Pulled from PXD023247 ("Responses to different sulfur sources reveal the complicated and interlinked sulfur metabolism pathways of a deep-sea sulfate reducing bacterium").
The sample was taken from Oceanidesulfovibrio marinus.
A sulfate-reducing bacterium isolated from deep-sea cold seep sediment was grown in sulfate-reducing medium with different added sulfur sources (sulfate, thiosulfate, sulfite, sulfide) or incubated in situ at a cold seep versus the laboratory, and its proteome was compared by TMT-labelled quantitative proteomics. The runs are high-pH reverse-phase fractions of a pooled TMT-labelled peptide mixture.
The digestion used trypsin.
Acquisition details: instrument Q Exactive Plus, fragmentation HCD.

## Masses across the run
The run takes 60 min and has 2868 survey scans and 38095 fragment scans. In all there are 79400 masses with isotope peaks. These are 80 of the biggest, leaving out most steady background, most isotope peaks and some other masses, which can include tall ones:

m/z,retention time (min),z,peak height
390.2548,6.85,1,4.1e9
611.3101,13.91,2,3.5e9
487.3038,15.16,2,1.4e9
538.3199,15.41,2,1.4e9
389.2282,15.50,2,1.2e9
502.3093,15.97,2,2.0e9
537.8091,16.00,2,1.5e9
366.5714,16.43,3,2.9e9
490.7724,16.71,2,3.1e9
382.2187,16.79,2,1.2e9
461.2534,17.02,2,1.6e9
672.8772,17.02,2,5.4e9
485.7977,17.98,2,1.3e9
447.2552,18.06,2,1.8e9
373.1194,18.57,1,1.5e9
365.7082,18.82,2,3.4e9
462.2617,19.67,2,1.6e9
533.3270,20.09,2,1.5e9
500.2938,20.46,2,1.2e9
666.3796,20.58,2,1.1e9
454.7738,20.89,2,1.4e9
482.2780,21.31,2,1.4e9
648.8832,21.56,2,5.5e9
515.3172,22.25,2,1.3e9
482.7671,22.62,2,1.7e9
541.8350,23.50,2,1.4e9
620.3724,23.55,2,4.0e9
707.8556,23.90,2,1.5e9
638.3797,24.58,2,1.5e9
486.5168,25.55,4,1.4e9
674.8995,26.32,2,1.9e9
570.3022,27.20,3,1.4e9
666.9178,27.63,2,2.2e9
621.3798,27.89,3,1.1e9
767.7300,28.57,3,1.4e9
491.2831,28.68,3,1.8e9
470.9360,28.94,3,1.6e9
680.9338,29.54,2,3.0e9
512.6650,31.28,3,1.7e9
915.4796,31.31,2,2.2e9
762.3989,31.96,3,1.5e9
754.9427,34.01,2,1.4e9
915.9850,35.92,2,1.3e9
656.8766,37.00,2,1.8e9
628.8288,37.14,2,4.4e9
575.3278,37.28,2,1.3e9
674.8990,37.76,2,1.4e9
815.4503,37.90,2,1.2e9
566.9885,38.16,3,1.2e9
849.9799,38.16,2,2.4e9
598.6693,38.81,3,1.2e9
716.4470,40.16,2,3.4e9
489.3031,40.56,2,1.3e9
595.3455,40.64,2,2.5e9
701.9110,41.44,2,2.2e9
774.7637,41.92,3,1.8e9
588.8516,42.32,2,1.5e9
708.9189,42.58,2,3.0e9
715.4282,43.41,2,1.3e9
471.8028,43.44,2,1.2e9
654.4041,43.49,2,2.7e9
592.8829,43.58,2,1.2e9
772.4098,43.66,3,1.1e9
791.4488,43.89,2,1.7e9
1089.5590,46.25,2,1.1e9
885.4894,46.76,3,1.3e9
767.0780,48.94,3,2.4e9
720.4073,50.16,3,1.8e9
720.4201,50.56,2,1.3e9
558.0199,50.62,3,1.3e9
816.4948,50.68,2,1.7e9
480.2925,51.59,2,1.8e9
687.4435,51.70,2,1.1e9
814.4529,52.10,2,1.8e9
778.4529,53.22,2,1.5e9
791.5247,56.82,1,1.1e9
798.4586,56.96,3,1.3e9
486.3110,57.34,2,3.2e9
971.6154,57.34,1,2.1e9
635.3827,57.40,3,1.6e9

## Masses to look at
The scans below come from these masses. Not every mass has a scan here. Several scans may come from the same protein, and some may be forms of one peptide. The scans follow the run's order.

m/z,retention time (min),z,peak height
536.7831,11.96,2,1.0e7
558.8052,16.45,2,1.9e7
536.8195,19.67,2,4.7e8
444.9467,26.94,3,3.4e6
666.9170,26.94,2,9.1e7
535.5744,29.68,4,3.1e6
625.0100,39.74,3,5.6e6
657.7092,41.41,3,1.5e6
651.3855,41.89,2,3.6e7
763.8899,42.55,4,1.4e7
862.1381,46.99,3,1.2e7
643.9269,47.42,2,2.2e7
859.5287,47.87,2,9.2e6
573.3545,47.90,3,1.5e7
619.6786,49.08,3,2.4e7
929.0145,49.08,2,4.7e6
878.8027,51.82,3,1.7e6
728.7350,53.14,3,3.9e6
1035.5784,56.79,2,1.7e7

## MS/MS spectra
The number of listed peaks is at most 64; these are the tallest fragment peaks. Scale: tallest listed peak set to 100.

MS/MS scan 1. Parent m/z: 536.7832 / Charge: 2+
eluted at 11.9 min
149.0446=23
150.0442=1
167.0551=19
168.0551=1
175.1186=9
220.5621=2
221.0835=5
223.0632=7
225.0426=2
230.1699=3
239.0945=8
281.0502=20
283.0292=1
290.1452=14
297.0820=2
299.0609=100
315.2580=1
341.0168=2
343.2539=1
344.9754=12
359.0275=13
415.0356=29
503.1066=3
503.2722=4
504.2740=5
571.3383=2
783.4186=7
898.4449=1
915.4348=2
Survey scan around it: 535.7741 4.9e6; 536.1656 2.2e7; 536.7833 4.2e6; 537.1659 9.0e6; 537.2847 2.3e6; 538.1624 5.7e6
Fragment ions:
  175.1186 y1 +R
  290.1452 y2 +D
  343.2539 b1 +(+229.16)-L
  571.3383 b3 +NN
  783.4186 b5 +PD
  898.4449 b6 +D
  315.2580 a1
  230.1699 tag ion
Putative peptide: (+229.16)-LNNPDDR
ID confidence: high, 90%
Protein: TolC family protein (E8L03_05520, A0ABX6NCT7)

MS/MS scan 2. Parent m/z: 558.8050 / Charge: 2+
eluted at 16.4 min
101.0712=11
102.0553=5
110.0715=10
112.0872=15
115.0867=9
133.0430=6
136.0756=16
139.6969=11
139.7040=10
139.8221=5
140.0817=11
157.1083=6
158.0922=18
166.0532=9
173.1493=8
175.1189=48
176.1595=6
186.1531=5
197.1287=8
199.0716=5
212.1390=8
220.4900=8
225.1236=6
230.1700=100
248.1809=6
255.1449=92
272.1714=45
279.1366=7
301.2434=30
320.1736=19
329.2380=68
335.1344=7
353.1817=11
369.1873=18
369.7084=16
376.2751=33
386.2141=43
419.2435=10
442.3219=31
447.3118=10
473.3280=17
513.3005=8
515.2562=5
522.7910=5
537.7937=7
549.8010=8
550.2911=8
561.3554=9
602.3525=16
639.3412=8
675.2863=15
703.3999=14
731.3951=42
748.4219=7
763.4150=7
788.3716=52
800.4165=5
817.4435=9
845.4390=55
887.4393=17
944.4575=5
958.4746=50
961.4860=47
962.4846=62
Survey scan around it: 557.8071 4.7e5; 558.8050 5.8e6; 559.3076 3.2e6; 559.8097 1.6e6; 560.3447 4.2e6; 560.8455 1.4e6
Fragment ions:
  175.1189 y1 +R
  272.1714 y2 +P
  386.2141 y3 +N
  515.2562 y4 +E
  675.2863 y5 +C(+57.02)
  788.3716 y6 +I
  329.2380 b1 +(+229.16)-V
  442.3219 b2 +I
  602.3525 b3 +C(+57.02)
  731.3951 b4 +E
  845.4390 b5 +N
  157.1083 y1-H2O
  158.0922 y1-NH3
  255.1449 y2-NH3
  369.1873 y3-NH3
  301.2434 a1
  703.3999 a4
  817.4435 a5
  549.8010 precursor-H2O 2+
  550.2911 precursor-NH3 2+
  102.0553 imm(E)
  112.0872 imm(R-NH3)
  133.0430 imm(C(cam))
  230.1700 tag ion
Putative peptide: (+229.16)-VIC(+57.02)ENPR
ID confidence: very high, 99%
Protein: Large ribosomal subunit protein bL36 (rpmJ, A0A6P1ZE56)

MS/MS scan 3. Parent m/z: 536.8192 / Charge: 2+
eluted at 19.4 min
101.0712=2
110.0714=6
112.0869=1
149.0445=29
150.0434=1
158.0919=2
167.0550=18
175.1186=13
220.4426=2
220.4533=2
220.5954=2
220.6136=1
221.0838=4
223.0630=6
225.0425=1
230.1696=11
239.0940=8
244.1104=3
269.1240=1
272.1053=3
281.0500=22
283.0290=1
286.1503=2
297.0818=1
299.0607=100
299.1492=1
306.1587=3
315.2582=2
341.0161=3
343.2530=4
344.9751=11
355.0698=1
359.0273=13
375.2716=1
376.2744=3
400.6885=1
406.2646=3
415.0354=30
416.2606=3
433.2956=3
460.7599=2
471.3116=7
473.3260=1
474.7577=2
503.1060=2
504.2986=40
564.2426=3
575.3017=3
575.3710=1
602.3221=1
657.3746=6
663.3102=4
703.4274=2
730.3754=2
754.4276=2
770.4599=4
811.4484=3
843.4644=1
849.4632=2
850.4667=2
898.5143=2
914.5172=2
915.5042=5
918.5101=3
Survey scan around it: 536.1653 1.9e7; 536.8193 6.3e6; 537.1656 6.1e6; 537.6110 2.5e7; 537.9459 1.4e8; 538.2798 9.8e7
Fragment ions:
  175.1186 y1 +R
  416.2606 y3 +LQ
  602.3221 y5 +GE
  730.3754 y6 +Q
  343.2530 b1 +(+229.16)-L
  471.3116 b2 +Q
  657.3746 b4 +GE
  770.4599 b5 +L
  898.5143 b6 +Q
  158.0919 y1-NH3
  286.1503 y2-NH3
  315.2582 a1
  101.0712 imm(Q)
  112.0869 imm(R-NH3)
  230.1696 tag ion
Putative peptide: (+229.16)-LQGELQR
ID confidence: high, 90%
Protein: Type IV pili twitching motility protein PilT (DQK91_14975, A0A6P1ZDP4)
Looks chimeric with: (+229.16)-LQPADGHVEEMR, charge 3, m/z 537.61; its peaks: y2 306.1587, y4 564.2426, y5 663.3102, b5 754.4276, b6 811.4484

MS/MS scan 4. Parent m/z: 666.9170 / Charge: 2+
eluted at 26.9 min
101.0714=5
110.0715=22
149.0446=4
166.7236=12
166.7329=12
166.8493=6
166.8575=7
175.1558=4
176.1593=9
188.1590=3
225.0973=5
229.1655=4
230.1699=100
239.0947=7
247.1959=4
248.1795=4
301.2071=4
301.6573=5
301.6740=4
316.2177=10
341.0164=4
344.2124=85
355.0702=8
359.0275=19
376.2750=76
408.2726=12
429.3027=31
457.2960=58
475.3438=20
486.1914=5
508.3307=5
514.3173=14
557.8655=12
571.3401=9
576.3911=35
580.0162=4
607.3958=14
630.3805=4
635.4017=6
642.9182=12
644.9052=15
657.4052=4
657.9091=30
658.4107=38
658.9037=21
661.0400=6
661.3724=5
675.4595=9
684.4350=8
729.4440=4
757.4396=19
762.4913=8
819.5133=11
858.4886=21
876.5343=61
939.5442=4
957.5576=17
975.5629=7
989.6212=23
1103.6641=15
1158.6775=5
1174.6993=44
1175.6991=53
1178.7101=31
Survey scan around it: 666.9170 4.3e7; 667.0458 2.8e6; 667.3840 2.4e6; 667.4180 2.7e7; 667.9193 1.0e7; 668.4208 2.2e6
Fragment ions:
  376.2750 y1 +K(+229.16)
  475.3438 y2 +V
  576.3911 y3 +T
  675.4595 y4 +V
  762.4913 y5 +S
  819.5133 y6 +G
  876.5343 y7 +G
  989.6212 y8 +I
  344.2124 b1 +(+229.16)-N
  457.2960 b2 +I
  514.3173 b3 +G
  571.3401 b4 +G
  757.4396 b6 +SV
  858.4886 b7 +T
  957.5576 b8 +V
  939.5442 b8-H2O
  316.2177 a1
  429.3027 a2
  729.4440 a6
  657.9091 precursor-H2O 2+
  230.1699 tag ion
  658.4107 precursor-H2O 2+ M+1
Putative peptide: (+229.16)-NIGGSVTVK(+229.16)
ID confidence: very high, 99%
Protein: UPF0173 metal-dependent hydrolase E8L03_19450 (E8L03_19450, A0ABX6NJV4)

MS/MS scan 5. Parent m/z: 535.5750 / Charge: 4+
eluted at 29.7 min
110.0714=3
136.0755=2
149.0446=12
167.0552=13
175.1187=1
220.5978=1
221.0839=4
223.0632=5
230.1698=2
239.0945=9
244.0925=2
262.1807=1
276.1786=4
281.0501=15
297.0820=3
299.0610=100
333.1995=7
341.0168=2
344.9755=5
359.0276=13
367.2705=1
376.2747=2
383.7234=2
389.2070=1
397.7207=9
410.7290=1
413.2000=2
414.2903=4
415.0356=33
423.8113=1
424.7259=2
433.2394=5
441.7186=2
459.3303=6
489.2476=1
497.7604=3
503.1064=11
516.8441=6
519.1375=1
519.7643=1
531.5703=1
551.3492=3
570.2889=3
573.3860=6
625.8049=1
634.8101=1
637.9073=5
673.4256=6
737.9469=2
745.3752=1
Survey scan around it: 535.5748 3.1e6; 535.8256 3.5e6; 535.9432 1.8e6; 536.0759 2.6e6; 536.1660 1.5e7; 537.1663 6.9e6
Fragment ions:
  376.2747 y1 +K(+229.16)
  367.2705 y2 2+ +K(+229.16)
  423.8113 y3 2+ +L
  459.3303 y4 2+ +A
  516.8441 y5 2+ +D
  573.3860 y6 2+ +I
  637.9073 y7 2+ +E
  673.4256 y8 2+ +A
  737.9469 y9 2+ +E
  414.2903 b2 +(+229.16)-LA
  551.3492 b3 +H
  276.1786 b3 2+
  333.1995 b4 2+ +N
  397.7207 b5 2+ +E
  433.2394 b6 2+ +A
  497.7604 b7 2+ +E
  389.2070 b5-NH3 2+
  424.7259 b6-NH3 2+
  489.2476 b7-NH3 2+
  110.0714 imm(H)
  230.1698 tag ion
Putative peptide: (+229.16)-LAHNEAEIDALK(+229.16)K(+229.16)
ID confidence: very high, 99%
Protein: TolC family protein (E8L03_05520, A0ABX6NCT7)

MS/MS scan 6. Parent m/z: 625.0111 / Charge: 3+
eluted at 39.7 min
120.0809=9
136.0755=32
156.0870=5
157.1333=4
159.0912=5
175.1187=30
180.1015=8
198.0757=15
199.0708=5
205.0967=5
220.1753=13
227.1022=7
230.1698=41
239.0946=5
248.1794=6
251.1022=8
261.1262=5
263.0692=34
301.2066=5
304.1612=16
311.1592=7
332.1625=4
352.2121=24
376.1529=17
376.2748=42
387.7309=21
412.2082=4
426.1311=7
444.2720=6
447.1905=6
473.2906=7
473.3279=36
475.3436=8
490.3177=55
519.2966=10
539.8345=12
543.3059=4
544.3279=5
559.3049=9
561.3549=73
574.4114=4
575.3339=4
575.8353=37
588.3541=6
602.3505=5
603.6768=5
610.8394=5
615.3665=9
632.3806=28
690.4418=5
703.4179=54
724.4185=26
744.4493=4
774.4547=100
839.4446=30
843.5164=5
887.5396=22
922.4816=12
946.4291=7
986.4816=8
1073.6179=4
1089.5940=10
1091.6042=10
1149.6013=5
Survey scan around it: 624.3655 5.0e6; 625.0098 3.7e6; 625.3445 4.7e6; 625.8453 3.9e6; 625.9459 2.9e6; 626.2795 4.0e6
Fragment ions:
  376.2748 y1 +K(+229.16)
  490.3177 y2 +N
  561.3549 y3 +A
  724.4185 y4 +Y
  839.4446 y5 +D
  986.4816 y6 +M(+15.99)
  519.2966 b3 +(+229.16)-STT
  632.3806 b4 +L
  703.4179 b5 +A
  774.4547 b6 +A
  887.5396 b7 +I
  1149.6013 b9 +M(+15.99)D
  473.2906 y2-NH3
  544.3279 y3-NH3
  922.4816 y6-CH4SO
  603.6768 precursor-CH4SO 3+
  261.1262 int. IM(+15.99)
  263.0692 int. M(+15.99)D
  332.1625 int. AIM(+15.99)
  376.1529 int. IM(+15.99)D
  426.1311 int. M(+15.99)DY
  447.1905 int. AIM(+15.99)D
  136.0755 imm(Y)
  230.1698 tag ion
Putative peptide: (+229.16)-STTLAAIM(+15.99)DYANK(+229.16)
ID confidence: very high, 99%
Protein: Type IV pili twitching motility protein PilT (DQK91_14975, A0A6P1ZDP4)

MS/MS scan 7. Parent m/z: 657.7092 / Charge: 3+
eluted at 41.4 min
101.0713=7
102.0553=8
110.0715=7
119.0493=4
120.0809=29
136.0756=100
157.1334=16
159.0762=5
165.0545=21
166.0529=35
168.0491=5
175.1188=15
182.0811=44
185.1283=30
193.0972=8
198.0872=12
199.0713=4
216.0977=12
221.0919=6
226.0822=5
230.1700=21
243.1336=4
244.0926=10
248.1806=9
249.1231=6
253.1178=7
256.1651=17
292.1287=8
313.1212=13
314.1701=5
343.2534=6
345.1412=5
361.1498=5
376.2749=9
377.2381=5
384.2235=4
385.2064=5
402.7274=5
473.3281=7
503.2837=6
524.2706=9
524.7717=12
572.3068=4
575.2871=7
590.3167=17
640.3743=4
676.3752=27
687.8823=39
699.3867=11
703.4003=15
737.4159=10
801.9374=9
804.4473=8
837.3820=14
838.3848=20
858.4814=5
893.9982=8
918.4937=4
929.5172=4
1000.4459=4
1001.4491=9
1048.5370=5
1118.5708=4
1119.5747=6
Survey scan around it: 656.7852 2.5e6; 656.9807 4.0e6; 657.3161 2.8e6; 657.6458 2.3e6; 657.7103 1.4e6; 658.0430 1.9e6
Fragment ions:
  175.1188 y1 +R
  676.3752 y6
  687.8823 y10 2+
  737.4159 y11 2+ +V
  801.9374 y12 2+ +E
  858.4814 y13 2+ +L
  893.9982 y14 2+ +A
  929.5172 y15 2+ +A
  185.1283 b2 +IA
  256.1651 b3 +A
  157.1334 a2
  292.1287 int. FGS
  314.1701 int. ALE
  385.2064 int. AALE
  699.3867 int. PEK(+229.16)D
  102.0553 imm(E)
  120.0809 imm(F)
  230.1700 tag ion
Putative peptide: IAALEVPEK(+229.16)DPLFGSR
ID confidence: very high, 99%
Protein: Cupin type-1 domain-containing protein (DQK91_07565, A0A6P1ZKG4)

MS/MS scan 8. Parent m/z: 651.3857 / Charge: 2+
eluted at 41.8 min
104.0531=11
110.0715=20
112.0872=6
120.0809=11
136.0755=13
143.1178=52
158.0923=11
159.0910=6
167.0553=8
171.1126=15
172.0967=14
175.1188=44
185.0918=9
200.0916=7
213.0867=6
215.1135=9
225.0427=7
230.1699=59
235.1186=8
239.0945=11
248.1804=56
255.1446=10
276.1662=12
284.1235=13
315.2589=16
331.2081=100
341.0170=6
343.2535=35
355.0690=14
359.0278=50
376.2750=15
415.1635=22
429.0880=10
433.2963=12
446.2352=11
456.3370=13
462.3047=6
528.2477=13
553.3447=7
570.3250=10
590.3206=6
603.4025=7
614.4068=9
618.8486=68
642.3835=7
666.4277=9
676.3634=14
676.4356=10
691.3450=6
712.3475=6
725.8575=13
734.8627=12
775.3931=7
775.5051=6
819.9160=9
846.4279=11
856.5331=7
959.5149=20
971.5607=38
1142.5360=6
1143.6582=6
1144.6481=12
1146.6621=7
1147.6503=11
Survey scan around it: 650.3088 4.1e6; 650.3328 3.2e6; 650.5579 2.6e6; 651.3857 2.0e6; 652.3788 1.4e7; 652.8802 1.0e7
Fragment ions:
  175.1188 y1 +R
  331.2081 y3 +VG
  446.2352 y4 +D
  846.4279 y8
  959.5149 y9 +L
  343.2535 b1 +(+229.16)-I
  456.3370 b2 +L
  614.4068 b4 +GT
  856.5331 b6 +IE
  971.5607 b7 +D
  158.0923 y1-NH3
  215.1135 y2-NH3
  315.2589 a1
  642.3835 precursor-H2O 2+
  112.0872 imm(R-NH3)
  230.1699 tag ion
Putative peptide: (+229.16)-ILGTIEDVGR
ID confidence: very high, 99%
Protein: histidine kinase (DQK91_01420, A0A6P1ZMP9)

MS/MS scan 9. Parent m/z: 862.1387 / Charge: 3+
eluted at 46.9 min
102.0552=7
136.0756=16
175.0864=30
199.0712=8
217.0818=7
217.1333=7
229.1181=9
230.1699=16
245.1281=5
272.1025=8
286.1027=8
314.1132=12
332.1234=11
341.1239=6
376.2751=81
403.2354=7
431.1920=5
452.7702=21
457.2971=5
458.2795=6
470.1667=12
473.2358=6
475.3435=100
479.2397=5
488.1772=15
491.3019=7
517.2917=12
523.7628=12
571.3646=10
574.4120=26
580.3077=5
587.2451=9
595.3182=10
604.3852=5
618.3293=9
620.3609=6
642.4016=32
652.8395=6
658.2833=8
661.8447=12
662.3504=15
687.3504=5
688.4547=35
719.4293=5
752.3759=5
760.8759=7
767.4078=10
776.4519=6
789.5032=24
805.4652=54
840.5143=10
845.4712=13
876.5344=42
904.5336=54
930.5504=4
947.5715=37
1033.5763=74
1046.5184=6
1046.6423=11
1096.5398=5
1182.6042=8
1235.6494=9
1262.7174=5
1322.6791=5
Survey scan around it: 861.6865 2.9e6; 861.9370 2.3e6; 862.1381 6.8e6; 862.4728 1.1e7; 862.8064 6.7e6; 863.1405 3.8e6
Fragment ions:
  376.2751 y1 +K(+229.16)
  475.3435 y2 +V
  574.4120 y3 +V
  688.4547 y4 +N
  789.5032 y5 +T
  876.5344 y6 +S
  947.5715 y7 +A
  1046.6423 y8 +V
  1262.7174 y10 +SE
  458.2795 b2 +(+229.16)-VE
  571.3646 b3 +L
  642.4016 b4 +A
  805.4652 b5 +Y
  904.5336 b6 +V
  1033.5763 b7 +E
  1235.6494 b8 +W(+15.99)
  1322.6791 b9 +S
  930.5504 y7-NH3
  767.4078 y12-H2O 2+
  199.0712 int. SE-H2O
  217.0818 int. SE
  229.1181 int. VE
  314.1132 int. EW(+15.99)-H2O
  332.1234 int. EW(+15.99)
  431.1920 int. VEW(+15.99)
  102.0552 imm(E)
  136.0756 imm(Y)
  230.1699 tag ion
Putative peptide: (+229.16)-VELAYVEW(+15.99)SSEVASTNVVK(+229.16)
ID confidence: high, 90%
Protein: Glycine betaine ABC transporter substrate-binding protein (DQK91_03140, A0A6P1ZJF1)

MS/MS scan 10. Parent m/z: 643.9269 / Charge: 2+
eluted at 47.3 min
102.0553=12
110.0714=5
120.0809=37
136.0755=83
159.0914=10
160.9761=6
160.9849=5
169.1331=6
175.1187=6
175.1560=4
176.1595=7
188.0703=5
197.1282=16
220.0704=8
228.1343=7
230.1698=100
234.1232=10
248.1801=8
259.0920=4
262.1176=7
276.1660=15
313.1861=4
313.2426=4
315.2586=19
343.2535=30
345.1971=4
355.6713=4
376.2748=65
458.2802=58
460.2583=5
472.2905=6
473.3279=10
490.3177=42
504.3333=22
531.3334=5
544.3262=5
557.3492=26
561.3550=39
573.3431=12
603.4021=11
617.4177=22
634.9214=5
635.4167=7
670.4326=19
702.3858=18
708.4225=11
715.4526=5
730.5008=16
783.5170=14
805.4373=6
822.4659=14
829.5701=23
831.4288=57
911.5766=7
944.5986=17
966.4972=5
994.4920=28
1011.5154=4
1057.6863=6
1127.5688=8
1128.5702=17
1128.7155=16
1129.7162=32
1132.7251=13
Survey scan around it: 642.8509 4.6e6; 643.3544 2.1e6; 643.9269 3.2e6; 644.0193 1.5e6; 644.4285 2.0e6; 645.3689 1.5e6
Fragment ions:
  376.2748 y1 +K(+229.16)
  504.3333 y2 +Q
  617.4177 y3 +L
  730.5008 y4 +L
  829.5701 y5 +V
  944.5986 y6 +D
  343.2535 b1 +(+229.16)-I
  458.2802 b2 +D
  557.3492 b3 +V
  670.4326 b4 +L
  783.5170 b5 +L
  911.5766 b6 +Q
  315.2586 a1
  634.9214 precursor-H2O 2+
  635.4167 precursor-NH3 2+
  230.1698 tag ion
Putative peptide: (+229.16)-IDVLLQK(+229.16)
ID confidence: very high, 99%
Protein: TolC family protein (E8L03_05520, A0ABX6NCT7)

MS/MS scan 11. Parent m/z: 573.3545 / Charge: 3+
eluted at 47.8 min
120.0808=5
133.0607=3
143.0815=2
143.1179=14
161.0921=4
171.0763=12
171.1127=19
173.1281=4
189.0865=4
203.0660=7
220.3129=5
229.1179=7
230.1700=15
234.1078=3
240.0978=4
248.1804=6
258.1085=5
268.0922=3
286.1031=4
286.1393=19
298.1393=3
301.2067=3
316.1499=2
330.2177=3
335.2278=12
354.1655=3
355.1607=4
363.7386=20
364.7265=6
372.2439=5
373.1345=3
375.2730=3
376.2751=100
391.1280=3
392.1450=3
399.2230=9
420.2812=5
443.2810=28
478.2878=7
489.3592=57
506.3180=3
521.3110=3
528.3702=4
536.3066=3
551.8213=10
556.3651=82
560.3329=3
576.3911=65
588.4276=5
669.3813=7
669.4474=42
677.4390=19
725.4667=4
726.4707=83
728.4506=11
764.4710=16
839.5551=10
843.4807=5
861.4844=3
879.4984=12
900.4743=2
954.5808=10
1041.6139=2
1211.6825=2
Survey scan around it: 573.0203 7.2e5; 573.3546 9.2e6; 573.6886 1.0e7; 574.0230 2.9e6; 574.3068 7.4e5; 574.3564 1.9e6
Fragment ions:
  376.2751 y1 +K(+229.16)
  489.3592 y2 +I
  576.3911 y3 +S
  677.4390 y4 +T
  764.4710 y5 +S
  879.4984 y6 +D
  301.2067 b1 +(+229.16)-A
  372.2439 b2 +A
  443.2810 b3 +A
  556.3651 b4 +L
  669.4474 b5 +L
  726.4707 b6 +G
  839.5551 b7 +L
  954.5808 b8 +D
  1041.6139 b9 +S
  330.2177 y4-H2O 2+
  861.4844 y6-H2O
  1211.6825 b11-H2O
  528.3702 a4
  143.0815 int. AA
  143.1179 int. LG-CO
  161.0921 int. ST-CO
  171.0763 int. ST-H2O
  171.1127 int. LG
  189.0865 int. ST
  203.0660 int. DS
  229.1179 int. LD
  286.1393 int. GLD
  298.1393 int. LDS-H2O
  316.1499 int. LDS
  399.2230 int. LGLD
  230.1700 tag ion
Putative peptide: (+229.16)-AAALLGLDSTSIK(+229.16)
ID confidence: very high, 99%
Protein: histidine kinase (DQK91_01420, A0A6P1ZMP9)

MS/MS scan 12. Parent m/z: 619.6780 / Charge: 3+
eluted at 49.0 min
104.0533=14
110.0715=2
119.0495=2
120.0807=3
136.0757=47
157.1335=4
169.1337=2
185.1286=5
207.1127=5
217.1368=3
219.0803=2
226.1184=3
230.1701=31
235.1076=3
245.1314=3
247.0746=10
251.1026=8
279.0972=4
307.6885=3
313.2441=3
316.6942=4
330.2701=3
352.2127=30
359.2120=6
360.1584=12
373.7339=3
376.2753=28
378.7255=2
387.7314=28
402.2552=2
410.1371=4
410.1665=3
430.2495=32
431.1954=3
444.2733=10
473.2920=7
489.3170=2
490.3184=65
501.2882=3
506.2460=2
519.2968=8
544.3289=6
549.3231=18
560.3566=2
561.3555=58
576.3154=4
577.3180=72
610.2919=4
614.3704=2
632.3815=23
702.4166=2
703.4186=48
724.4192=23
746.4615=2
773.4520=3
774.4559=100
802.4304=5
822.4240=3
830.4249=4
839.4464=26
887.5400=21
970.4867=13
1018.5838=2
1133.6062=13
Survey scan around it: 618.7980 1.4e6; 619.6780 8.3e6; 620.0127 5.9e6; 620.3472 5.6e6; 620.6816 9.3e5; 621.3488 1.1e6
Compared with scan 6, this peptide measures about 16.00 Da lighter. Shared peaks include scan 6's b5, b6, b7, y1, y2, y3, y4 and y5. Moved by the same mass: scan 6's b9 to 1133.6062, y6 to 970.4867.
Fragment ions:
  376.2753 y1 +K(+229.16)
  490.3184 y2 +N
  561.3555 y3 +A
  724.4192 y4 +Y
  839.4464 y5 +D
  970.4867 y6 +M
  519.2968 b3 +(+229.16)-STT
  632.3815 b4 +L
  703.4186 b5 +A
  774.4559 b6 +A
  887.5400 b7 +I
  1018.5838 b8 +M
  1133.6062 b9 +D
  473.2920 y2-NH3
  544.3289 y3-NH3
  822.4240 y5-NH3
  501.2882 b3-H2O
  614.3704 b4-H2O
  746.4615 a6
  157.1335 int. LA-CO
  185.1286 int. LA
  207.1127 int. YA-CO
  217.1368 int. IM-CO
  219.0803 int. MD-CO
  235.1076 int. YA
  245.1314 int. IM
  247.0746 int. MD
  251.1026 int. DY-CO
  279.0972 int. DY
  360.1584 int. IMD
  410.1371 int. MDY
  431.1954 int. AIMD
  104.0533 imm(M)
  136.0757 imm(Y)
  230.1701 tag ion
Putative peptide: (+229.16)-STTLAAIMDYANK(+229.16)
ID confidence: very high, 99%
Protein: Type IV pili twitching motility protein PilT (DQK91_14975, A0A6P1ZDP4)

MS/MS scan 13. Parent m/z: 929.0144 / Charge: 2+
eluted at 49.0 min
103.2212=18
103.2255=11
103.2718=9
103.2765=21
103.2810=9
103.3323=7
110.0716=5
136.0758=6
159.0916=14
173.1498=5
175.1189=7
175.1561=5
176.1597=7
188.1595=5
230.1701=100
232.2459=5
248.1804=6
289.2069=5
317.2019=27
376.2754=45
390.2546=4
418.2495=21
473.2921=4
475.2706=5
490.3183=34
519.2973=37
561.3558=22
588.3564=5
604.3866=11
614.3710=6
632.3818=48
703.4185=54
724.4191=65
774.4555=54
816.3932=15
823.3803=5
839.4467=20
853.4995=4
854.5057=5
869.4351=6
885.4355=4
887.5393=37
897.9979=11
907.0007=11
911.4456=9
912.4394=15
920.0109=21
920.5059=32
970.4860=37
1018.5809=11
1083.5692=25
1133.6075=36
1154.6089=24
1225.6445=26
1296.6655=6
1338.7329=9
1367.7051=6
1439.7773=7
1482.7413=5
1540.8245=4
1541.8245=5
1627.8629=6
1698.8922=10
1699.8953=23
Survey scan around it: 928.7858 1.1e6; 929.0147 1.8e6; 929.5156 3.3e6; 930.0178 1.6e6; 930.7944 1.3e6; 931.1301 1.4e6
Same neutral mass as scan 12, in a different charge state and at about the same time. Shared peaks include scan 12's b8, b9, y1, y2, y3, y4, y5 and y6.
Fragment ions:
  376.2754 y1 +K(+229.16)
  490.3183 y2 +N
  561.3558 y3 +A
  724.4191 y4 +Y
  839.4467 y5 +D
  970.4860 y6 +M
  1083.5692 y7 +I
  1154.6089 y8 +A
  1225.6445 y9 +A
  1338.7329 y10 +L
  1439.7773 y11 +T
  1540.8245 y12 +T
  317.2019 b1 +(+229.16)-S
  418.2495 b2 +T
  519.2973 b3 +T
  632.3818 b4 +L
  703.4185 b5 +A
  774.4555 b6 +A
  887.5393 b7 +I
  1018.5809 b8 +M
  1133.6075 b9 +D
  1296.6655 b10 +Y
  1367.7051 b11 +A
  473.2921 y2-NH3
  614.3710 b4-H2O
  289.2069 a1
  390.2546 a2
  604.3866 a4
  920.0109 precursor-H2O 2+
  920.5059 precursor-NH3 2+
  136.0758 imm(Y)
  230.1701 tag ion
  1541.8245 y12 M+1
Putative peptide: (+229.16)-STTLAAIMDYANK(+229.16)
ID confidence: very high, 99%
Protein: Type IV pili twitching motility protein PilT (DQK91_14975, A0A6P1ZDP4)

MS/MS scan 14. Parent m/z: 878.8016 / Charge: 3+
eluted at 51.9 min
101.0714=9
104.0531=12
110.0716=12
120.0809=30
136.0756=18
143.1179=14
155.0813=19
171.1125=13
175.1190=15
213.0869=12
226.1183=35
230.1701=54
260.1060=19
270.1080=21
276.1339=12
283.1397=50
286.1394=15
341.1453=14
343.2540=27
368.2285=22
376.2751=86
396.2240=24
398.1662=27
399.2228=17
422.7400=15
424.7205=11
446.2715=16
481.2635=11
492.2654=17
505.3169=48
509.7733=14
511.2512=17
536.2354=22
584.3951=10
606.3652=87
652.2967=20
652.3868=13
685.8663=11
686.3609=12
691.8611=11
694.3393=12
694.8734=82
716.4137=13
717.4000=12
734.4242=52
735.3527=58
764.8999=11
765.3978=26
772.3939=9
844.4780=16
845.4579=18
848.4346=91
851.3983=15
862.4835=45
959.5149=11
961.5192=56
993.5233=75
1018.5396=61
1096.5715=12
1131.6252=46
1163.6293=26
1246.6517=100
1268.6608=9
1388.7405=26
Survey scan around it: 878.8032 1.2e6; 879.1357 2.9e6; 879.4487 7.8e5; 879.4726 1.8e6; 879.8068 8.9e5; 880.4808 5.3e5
Fragment ions:
  376.2751 y1 +K(+229.16)
  505.3169 y2 +E
  606.3652 y3 +T
  734.4242 y4 +Q
  862.4835 y5 +Q
  993.5233 y6 +M
  1163.6293 y8 +GI
  1388.7405 y11 +PGA
  694.8734 y11 2+
  492.2654 b2 +(+229.16)-FD
  735.3527 b4 +NE
  848.4346 b5 +I
  961.5192 b6 +I
  1018.5396 b7 +G
  1131.6252 b8 +I
  1246.6517 b9 +D
  716.4137 y4-H2O
  717.4000 y4-NH3
  844.4780 y5-H2O
  845.4579 y5-NH3
  422.7400 y5-H2O 2+
  685.8663 y11-H2O 2+
  686.3609 y11-NH3 2+
  143.1179 int. IG-CO
  155.0813 int. PG
  171.1125 int. IG
  213.0869 int. DP
  226.1183 int. PGA
  260.1060 int. MQ
  270.1080 int. DPG
  283.1397 int. PGAG
  286.1394 int. GID
  341.1453 int. DPGA
  396.2240 int. PGAGI
  399.2228 int. IGID
  101.0714 imm(Q)
  104.0531 imm(M)
  120.0809 imm(F)
  230.1701 tag ion
Putative peptide: (+229.16)-FDNEIIGIDPGAGIMQQTEK(+229.16)
ID confidence: very high, 99%
Protein: Glycine betaine ABC transporter substrate-binding protein (DQK91_03140, A0A6P1ZJF1)

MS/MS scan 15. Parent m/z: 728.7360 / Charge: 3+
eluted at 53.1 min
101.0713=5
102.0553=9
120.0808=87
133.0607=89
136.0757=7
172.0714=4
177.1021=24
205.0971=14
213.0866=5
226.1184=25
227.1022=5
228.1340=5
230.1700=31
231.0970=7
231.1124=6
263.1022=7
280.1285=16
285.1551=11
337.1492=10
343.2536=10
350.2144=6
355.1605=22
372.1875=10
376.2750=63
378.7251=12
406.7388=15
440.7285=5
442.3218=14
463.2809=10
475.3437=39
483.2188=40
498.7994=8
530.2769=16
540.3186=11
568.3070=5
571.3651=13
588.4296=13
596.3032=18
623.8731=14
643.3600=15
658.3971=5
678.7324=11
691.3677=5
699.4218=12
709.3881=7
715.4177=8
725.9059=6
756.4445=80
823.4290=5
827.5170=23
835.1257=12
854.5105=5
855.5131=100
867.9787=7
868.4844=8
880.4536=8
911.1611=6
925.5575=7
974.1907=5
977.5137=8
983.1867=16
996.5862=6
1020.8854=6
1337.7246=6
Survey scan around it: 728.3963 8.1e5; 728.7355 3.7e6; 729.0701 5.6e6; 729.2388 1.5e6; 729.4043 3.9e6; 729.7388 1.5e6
Fragment ions:
  133.0607 y1 +N
  280.1285 y2 +F
  337.1492 y3 +G
  343.2536 b1 +(+229.16)-L
  442.3218 b2 +V
  571.3651 b3 +E
  699.4218 b4 +Q
  756.4445 b5 +G
  855.5131 b6 +V
  1337.7246 b10
  263.1022 y2-NH3
  827.5170 a6
  172.0714 int. NG
  177.1021 int. GF-CO
  205.0971 int. GF
  226.1184 int. PQ
  228.1340 int. IN
  285.1551 int. QGV
  355.1605 int. PQE
  483.2188 int. PQEQ
  596.3032 int. PQEQI
  709.3881 int. PQEQII
  101.0713 imm(Q)
  102.0553 imm(E)
  120.0808 imm(F)
  230.1700 tag ion
Putative peptide: (+229.16)-LVEQGVPQEQIINGIGFN
ID confidence: very high, 99%
Protein: UPF0173 metal-dependent hydrolase E8L03_19450 (E8L03_19450, A0ABX6NJV4)

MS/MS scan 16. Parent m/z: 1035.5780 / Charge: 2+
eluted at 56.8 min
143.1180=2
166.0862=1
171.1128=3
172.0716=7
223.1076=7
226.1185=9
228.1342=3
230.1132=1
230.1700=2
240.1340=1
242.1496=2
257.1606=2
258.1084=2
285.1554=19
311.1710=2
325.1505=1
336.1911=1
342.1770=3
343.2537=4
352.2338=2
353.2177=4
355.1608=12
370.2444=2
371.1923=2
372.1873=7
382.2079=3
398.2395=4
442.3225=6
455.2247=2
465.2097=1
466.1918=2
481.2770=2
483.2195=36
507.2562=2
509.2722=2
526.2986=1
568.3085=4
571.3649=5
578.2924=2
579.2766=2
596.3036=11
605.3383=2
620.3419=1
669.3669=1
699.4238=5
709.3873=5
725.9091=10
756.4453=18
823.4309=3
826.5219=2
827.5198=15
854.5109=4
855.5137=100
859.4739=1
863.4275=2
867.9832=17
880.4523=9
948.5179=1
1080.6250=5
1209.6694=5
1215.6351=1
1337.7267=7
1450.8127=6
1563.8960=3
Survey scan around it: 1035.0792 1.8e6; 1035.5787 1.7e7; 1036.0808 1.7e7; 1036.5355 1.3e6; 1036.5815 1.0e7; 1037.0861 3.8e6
Relative to scan 15, the neutral mass is about 114.04 Da lighter. The peaks in common include that scan's b1, b2, b3, b4, b5, b6 and b10. Moved by the same mass: that scan's y2 to 166.0862 (y1 here), y3 to 223.1076 (y2 here).
Fragment ions:
  166.0862 y1 +F
  223.1076 y2 +G
  336.1911 y3 +I
  507.2562 y5 +NG
  620.3419 y6 +I
  1215.6351 y11
  343.2537 b1 +(+229.16)-L
  442.3225 b2 +V
  571.3649 b3 +E
  699.4238 b4 +Q
  756.4453 b5 +G
  855.5137 b6 +V
  1080.6250 b8 +PQ
  1209.6694 b9 +E
  1337.7267 b10 +Q
  1450.8127 b11 +I
  1563.8960 b12 +I
  827.5198 a6
  143.1180 int. GI-CO
  171.1128 int. GI
  172.0716 int. NG
  226.1185 int. PQ
  228.1342 int. IN
  230.1132 int. EQ-CO
  242.1496 int. QI
  258.1084 int. EQ
  285.1554 int. QGV
  342.1770 int. NGIG
  355.1608 int. PQE
  371.1923 int. EQI
  382.2079 int. QGVP
  398.2395 int. IING
  483.2195 int. PQEQ
  596.3036 int. PQEQI
  709.3873 int. PQEQII
  230.1700 tag ion
Putative peptide: (+229.16)-LVEQGVPQEQIINGIGF
ID confidence: very high, 99%
Protein: UPF0173 metal-dependent hydrolase E8L03_19450 (E8L03_19450, A0ABX6NJV4)

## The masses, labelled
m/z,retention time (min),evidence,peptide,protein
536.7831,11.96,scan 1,(+229.16)-LNNPDDR,TolC family protein (A0ABX6NCT7)
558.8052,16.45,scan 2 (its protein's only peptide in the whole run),(+229.16)-VIC(+57.02)ENPR,rpmJ (rests on one peptide)
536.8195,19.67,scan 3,(+229.16)-LQGELQR,Type IV pili twitching motility protein PilT (A0A6P1ZDP4)
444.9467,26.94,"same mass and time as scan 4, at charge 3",(+229.16)-NIGGSVTVK(+229.16),UPF0173 metal-dependent hydrolase E8L03_19450 (A0ABX6NJV4)
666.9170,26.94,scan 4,(+229.16)-NIGGSVTVK(+229.16),UPF0173 metal-dependent hydrolase E8L03_19450 (A0ABX6NJV4)
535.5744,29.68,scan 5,(+229.16)-LAHNEAEIDALK(+229.16)K(+229.16),TolC family protein (A0ABX6NCT7)
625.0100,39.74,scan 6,(+229.16)-STTLAAIM(+15.99)DYANK(+229.16),Type IV pili twitching motility protein PilT (A0A6P1ZDP4)
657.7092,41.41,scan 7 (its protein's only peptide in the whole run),IAALEVPEK(+229.16)DPLFGSR,Cupin type-1 domain-containing protein (A0A6P1ZKG4) (rests on one peptide)
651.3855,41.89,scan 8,(+229.16)-ILGTIEDVGR,histidine kinase (A0A6P1ZMP9)
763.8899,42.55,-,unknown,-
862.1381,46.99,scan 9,(+229.16)-VELAYVEW(+15.99)SSEVASTNVVK(+229.16),Glycine betaine ABC transporter substrate-binding protein (A0A6P1ZJF1)
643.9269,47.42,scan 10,(+229.16)-IDVLLQK(+229.16),TolC family protein (A0ABX6NCT7)
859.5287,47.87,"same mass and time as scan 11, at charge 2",(+229.16)-AAALLGLDSTSIK(+229.16),histidine kinase (A0A6P1ZMP9)
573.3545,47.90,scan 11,(+229.16)-AAALLGLDSTSIK(+229.16),histidine kinase (A0A6P1ZMP9)
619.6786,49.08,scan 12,(+229.16)-STTLAAIMDYANK(+229.16),Type IV pili twitching motility protein PilT (A0A6P1ZDP4)
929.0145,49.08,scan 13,(+229.16)-STTLAAIMDYANK(+229.16),Type IV pili twitching motility protein PilT (A0A6P1ZDP4)
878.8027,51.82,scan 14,(+229.16)-FDNEIIGIDPGAGIMQQTEK(+229.16),Glycine betaine ABC transporter substrate-binding protein (A0A6P1ZJF1)
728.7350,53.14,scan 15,(+229.16)-LVEQGVPQEQIINGIGFN,UPF0173 metal-dependent hydrolase E8L03_19450 (A0ABX6NJV4)
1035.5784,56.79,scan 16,(+229.16)-LVEQGVPQEQIINGIGF,UPF0173 metal-dependent hydrolase E8L03_19450 (A0ABX6NJV4)

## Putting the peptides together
- Scans 1, 5 and 10: 3 peptides of TolC family protein (E8L03_05520, A0ABX6NCT7). These scans cover residues 117-123, 293-299 and 391-403 of its 467 residues.
- Scans 3, 6, 12 and 13: 2 peptides of Type IV pili twitching motility protein PilT (DQK91_14975, A0A6P1ZDP4). These scans cover residues 31-37 and 138-150 of its 364 residues.
- Scans 4, 15 and 16: 3 peptides of UPF0173 metal-dependent hydrolase E8L03_19450 (E8L03_19450, A0ABX6NJV4). These scans cover residues 81-106 of its 243 residues.
- Scans 8 and 11: 2 peptides of histidine kinase (DQK91_01420, A0A6P1ZMP9). These scans cover residues 228-240 and 306-315 of its 819 residues.
- Scans 9 and 14: 2 peptides of Glycine betaine ABC transporter substrate-binding protein (DQK91_03140, A0A6P1ZJF1). These scans cover residues 29-47 and 134-153 of its 283 residues.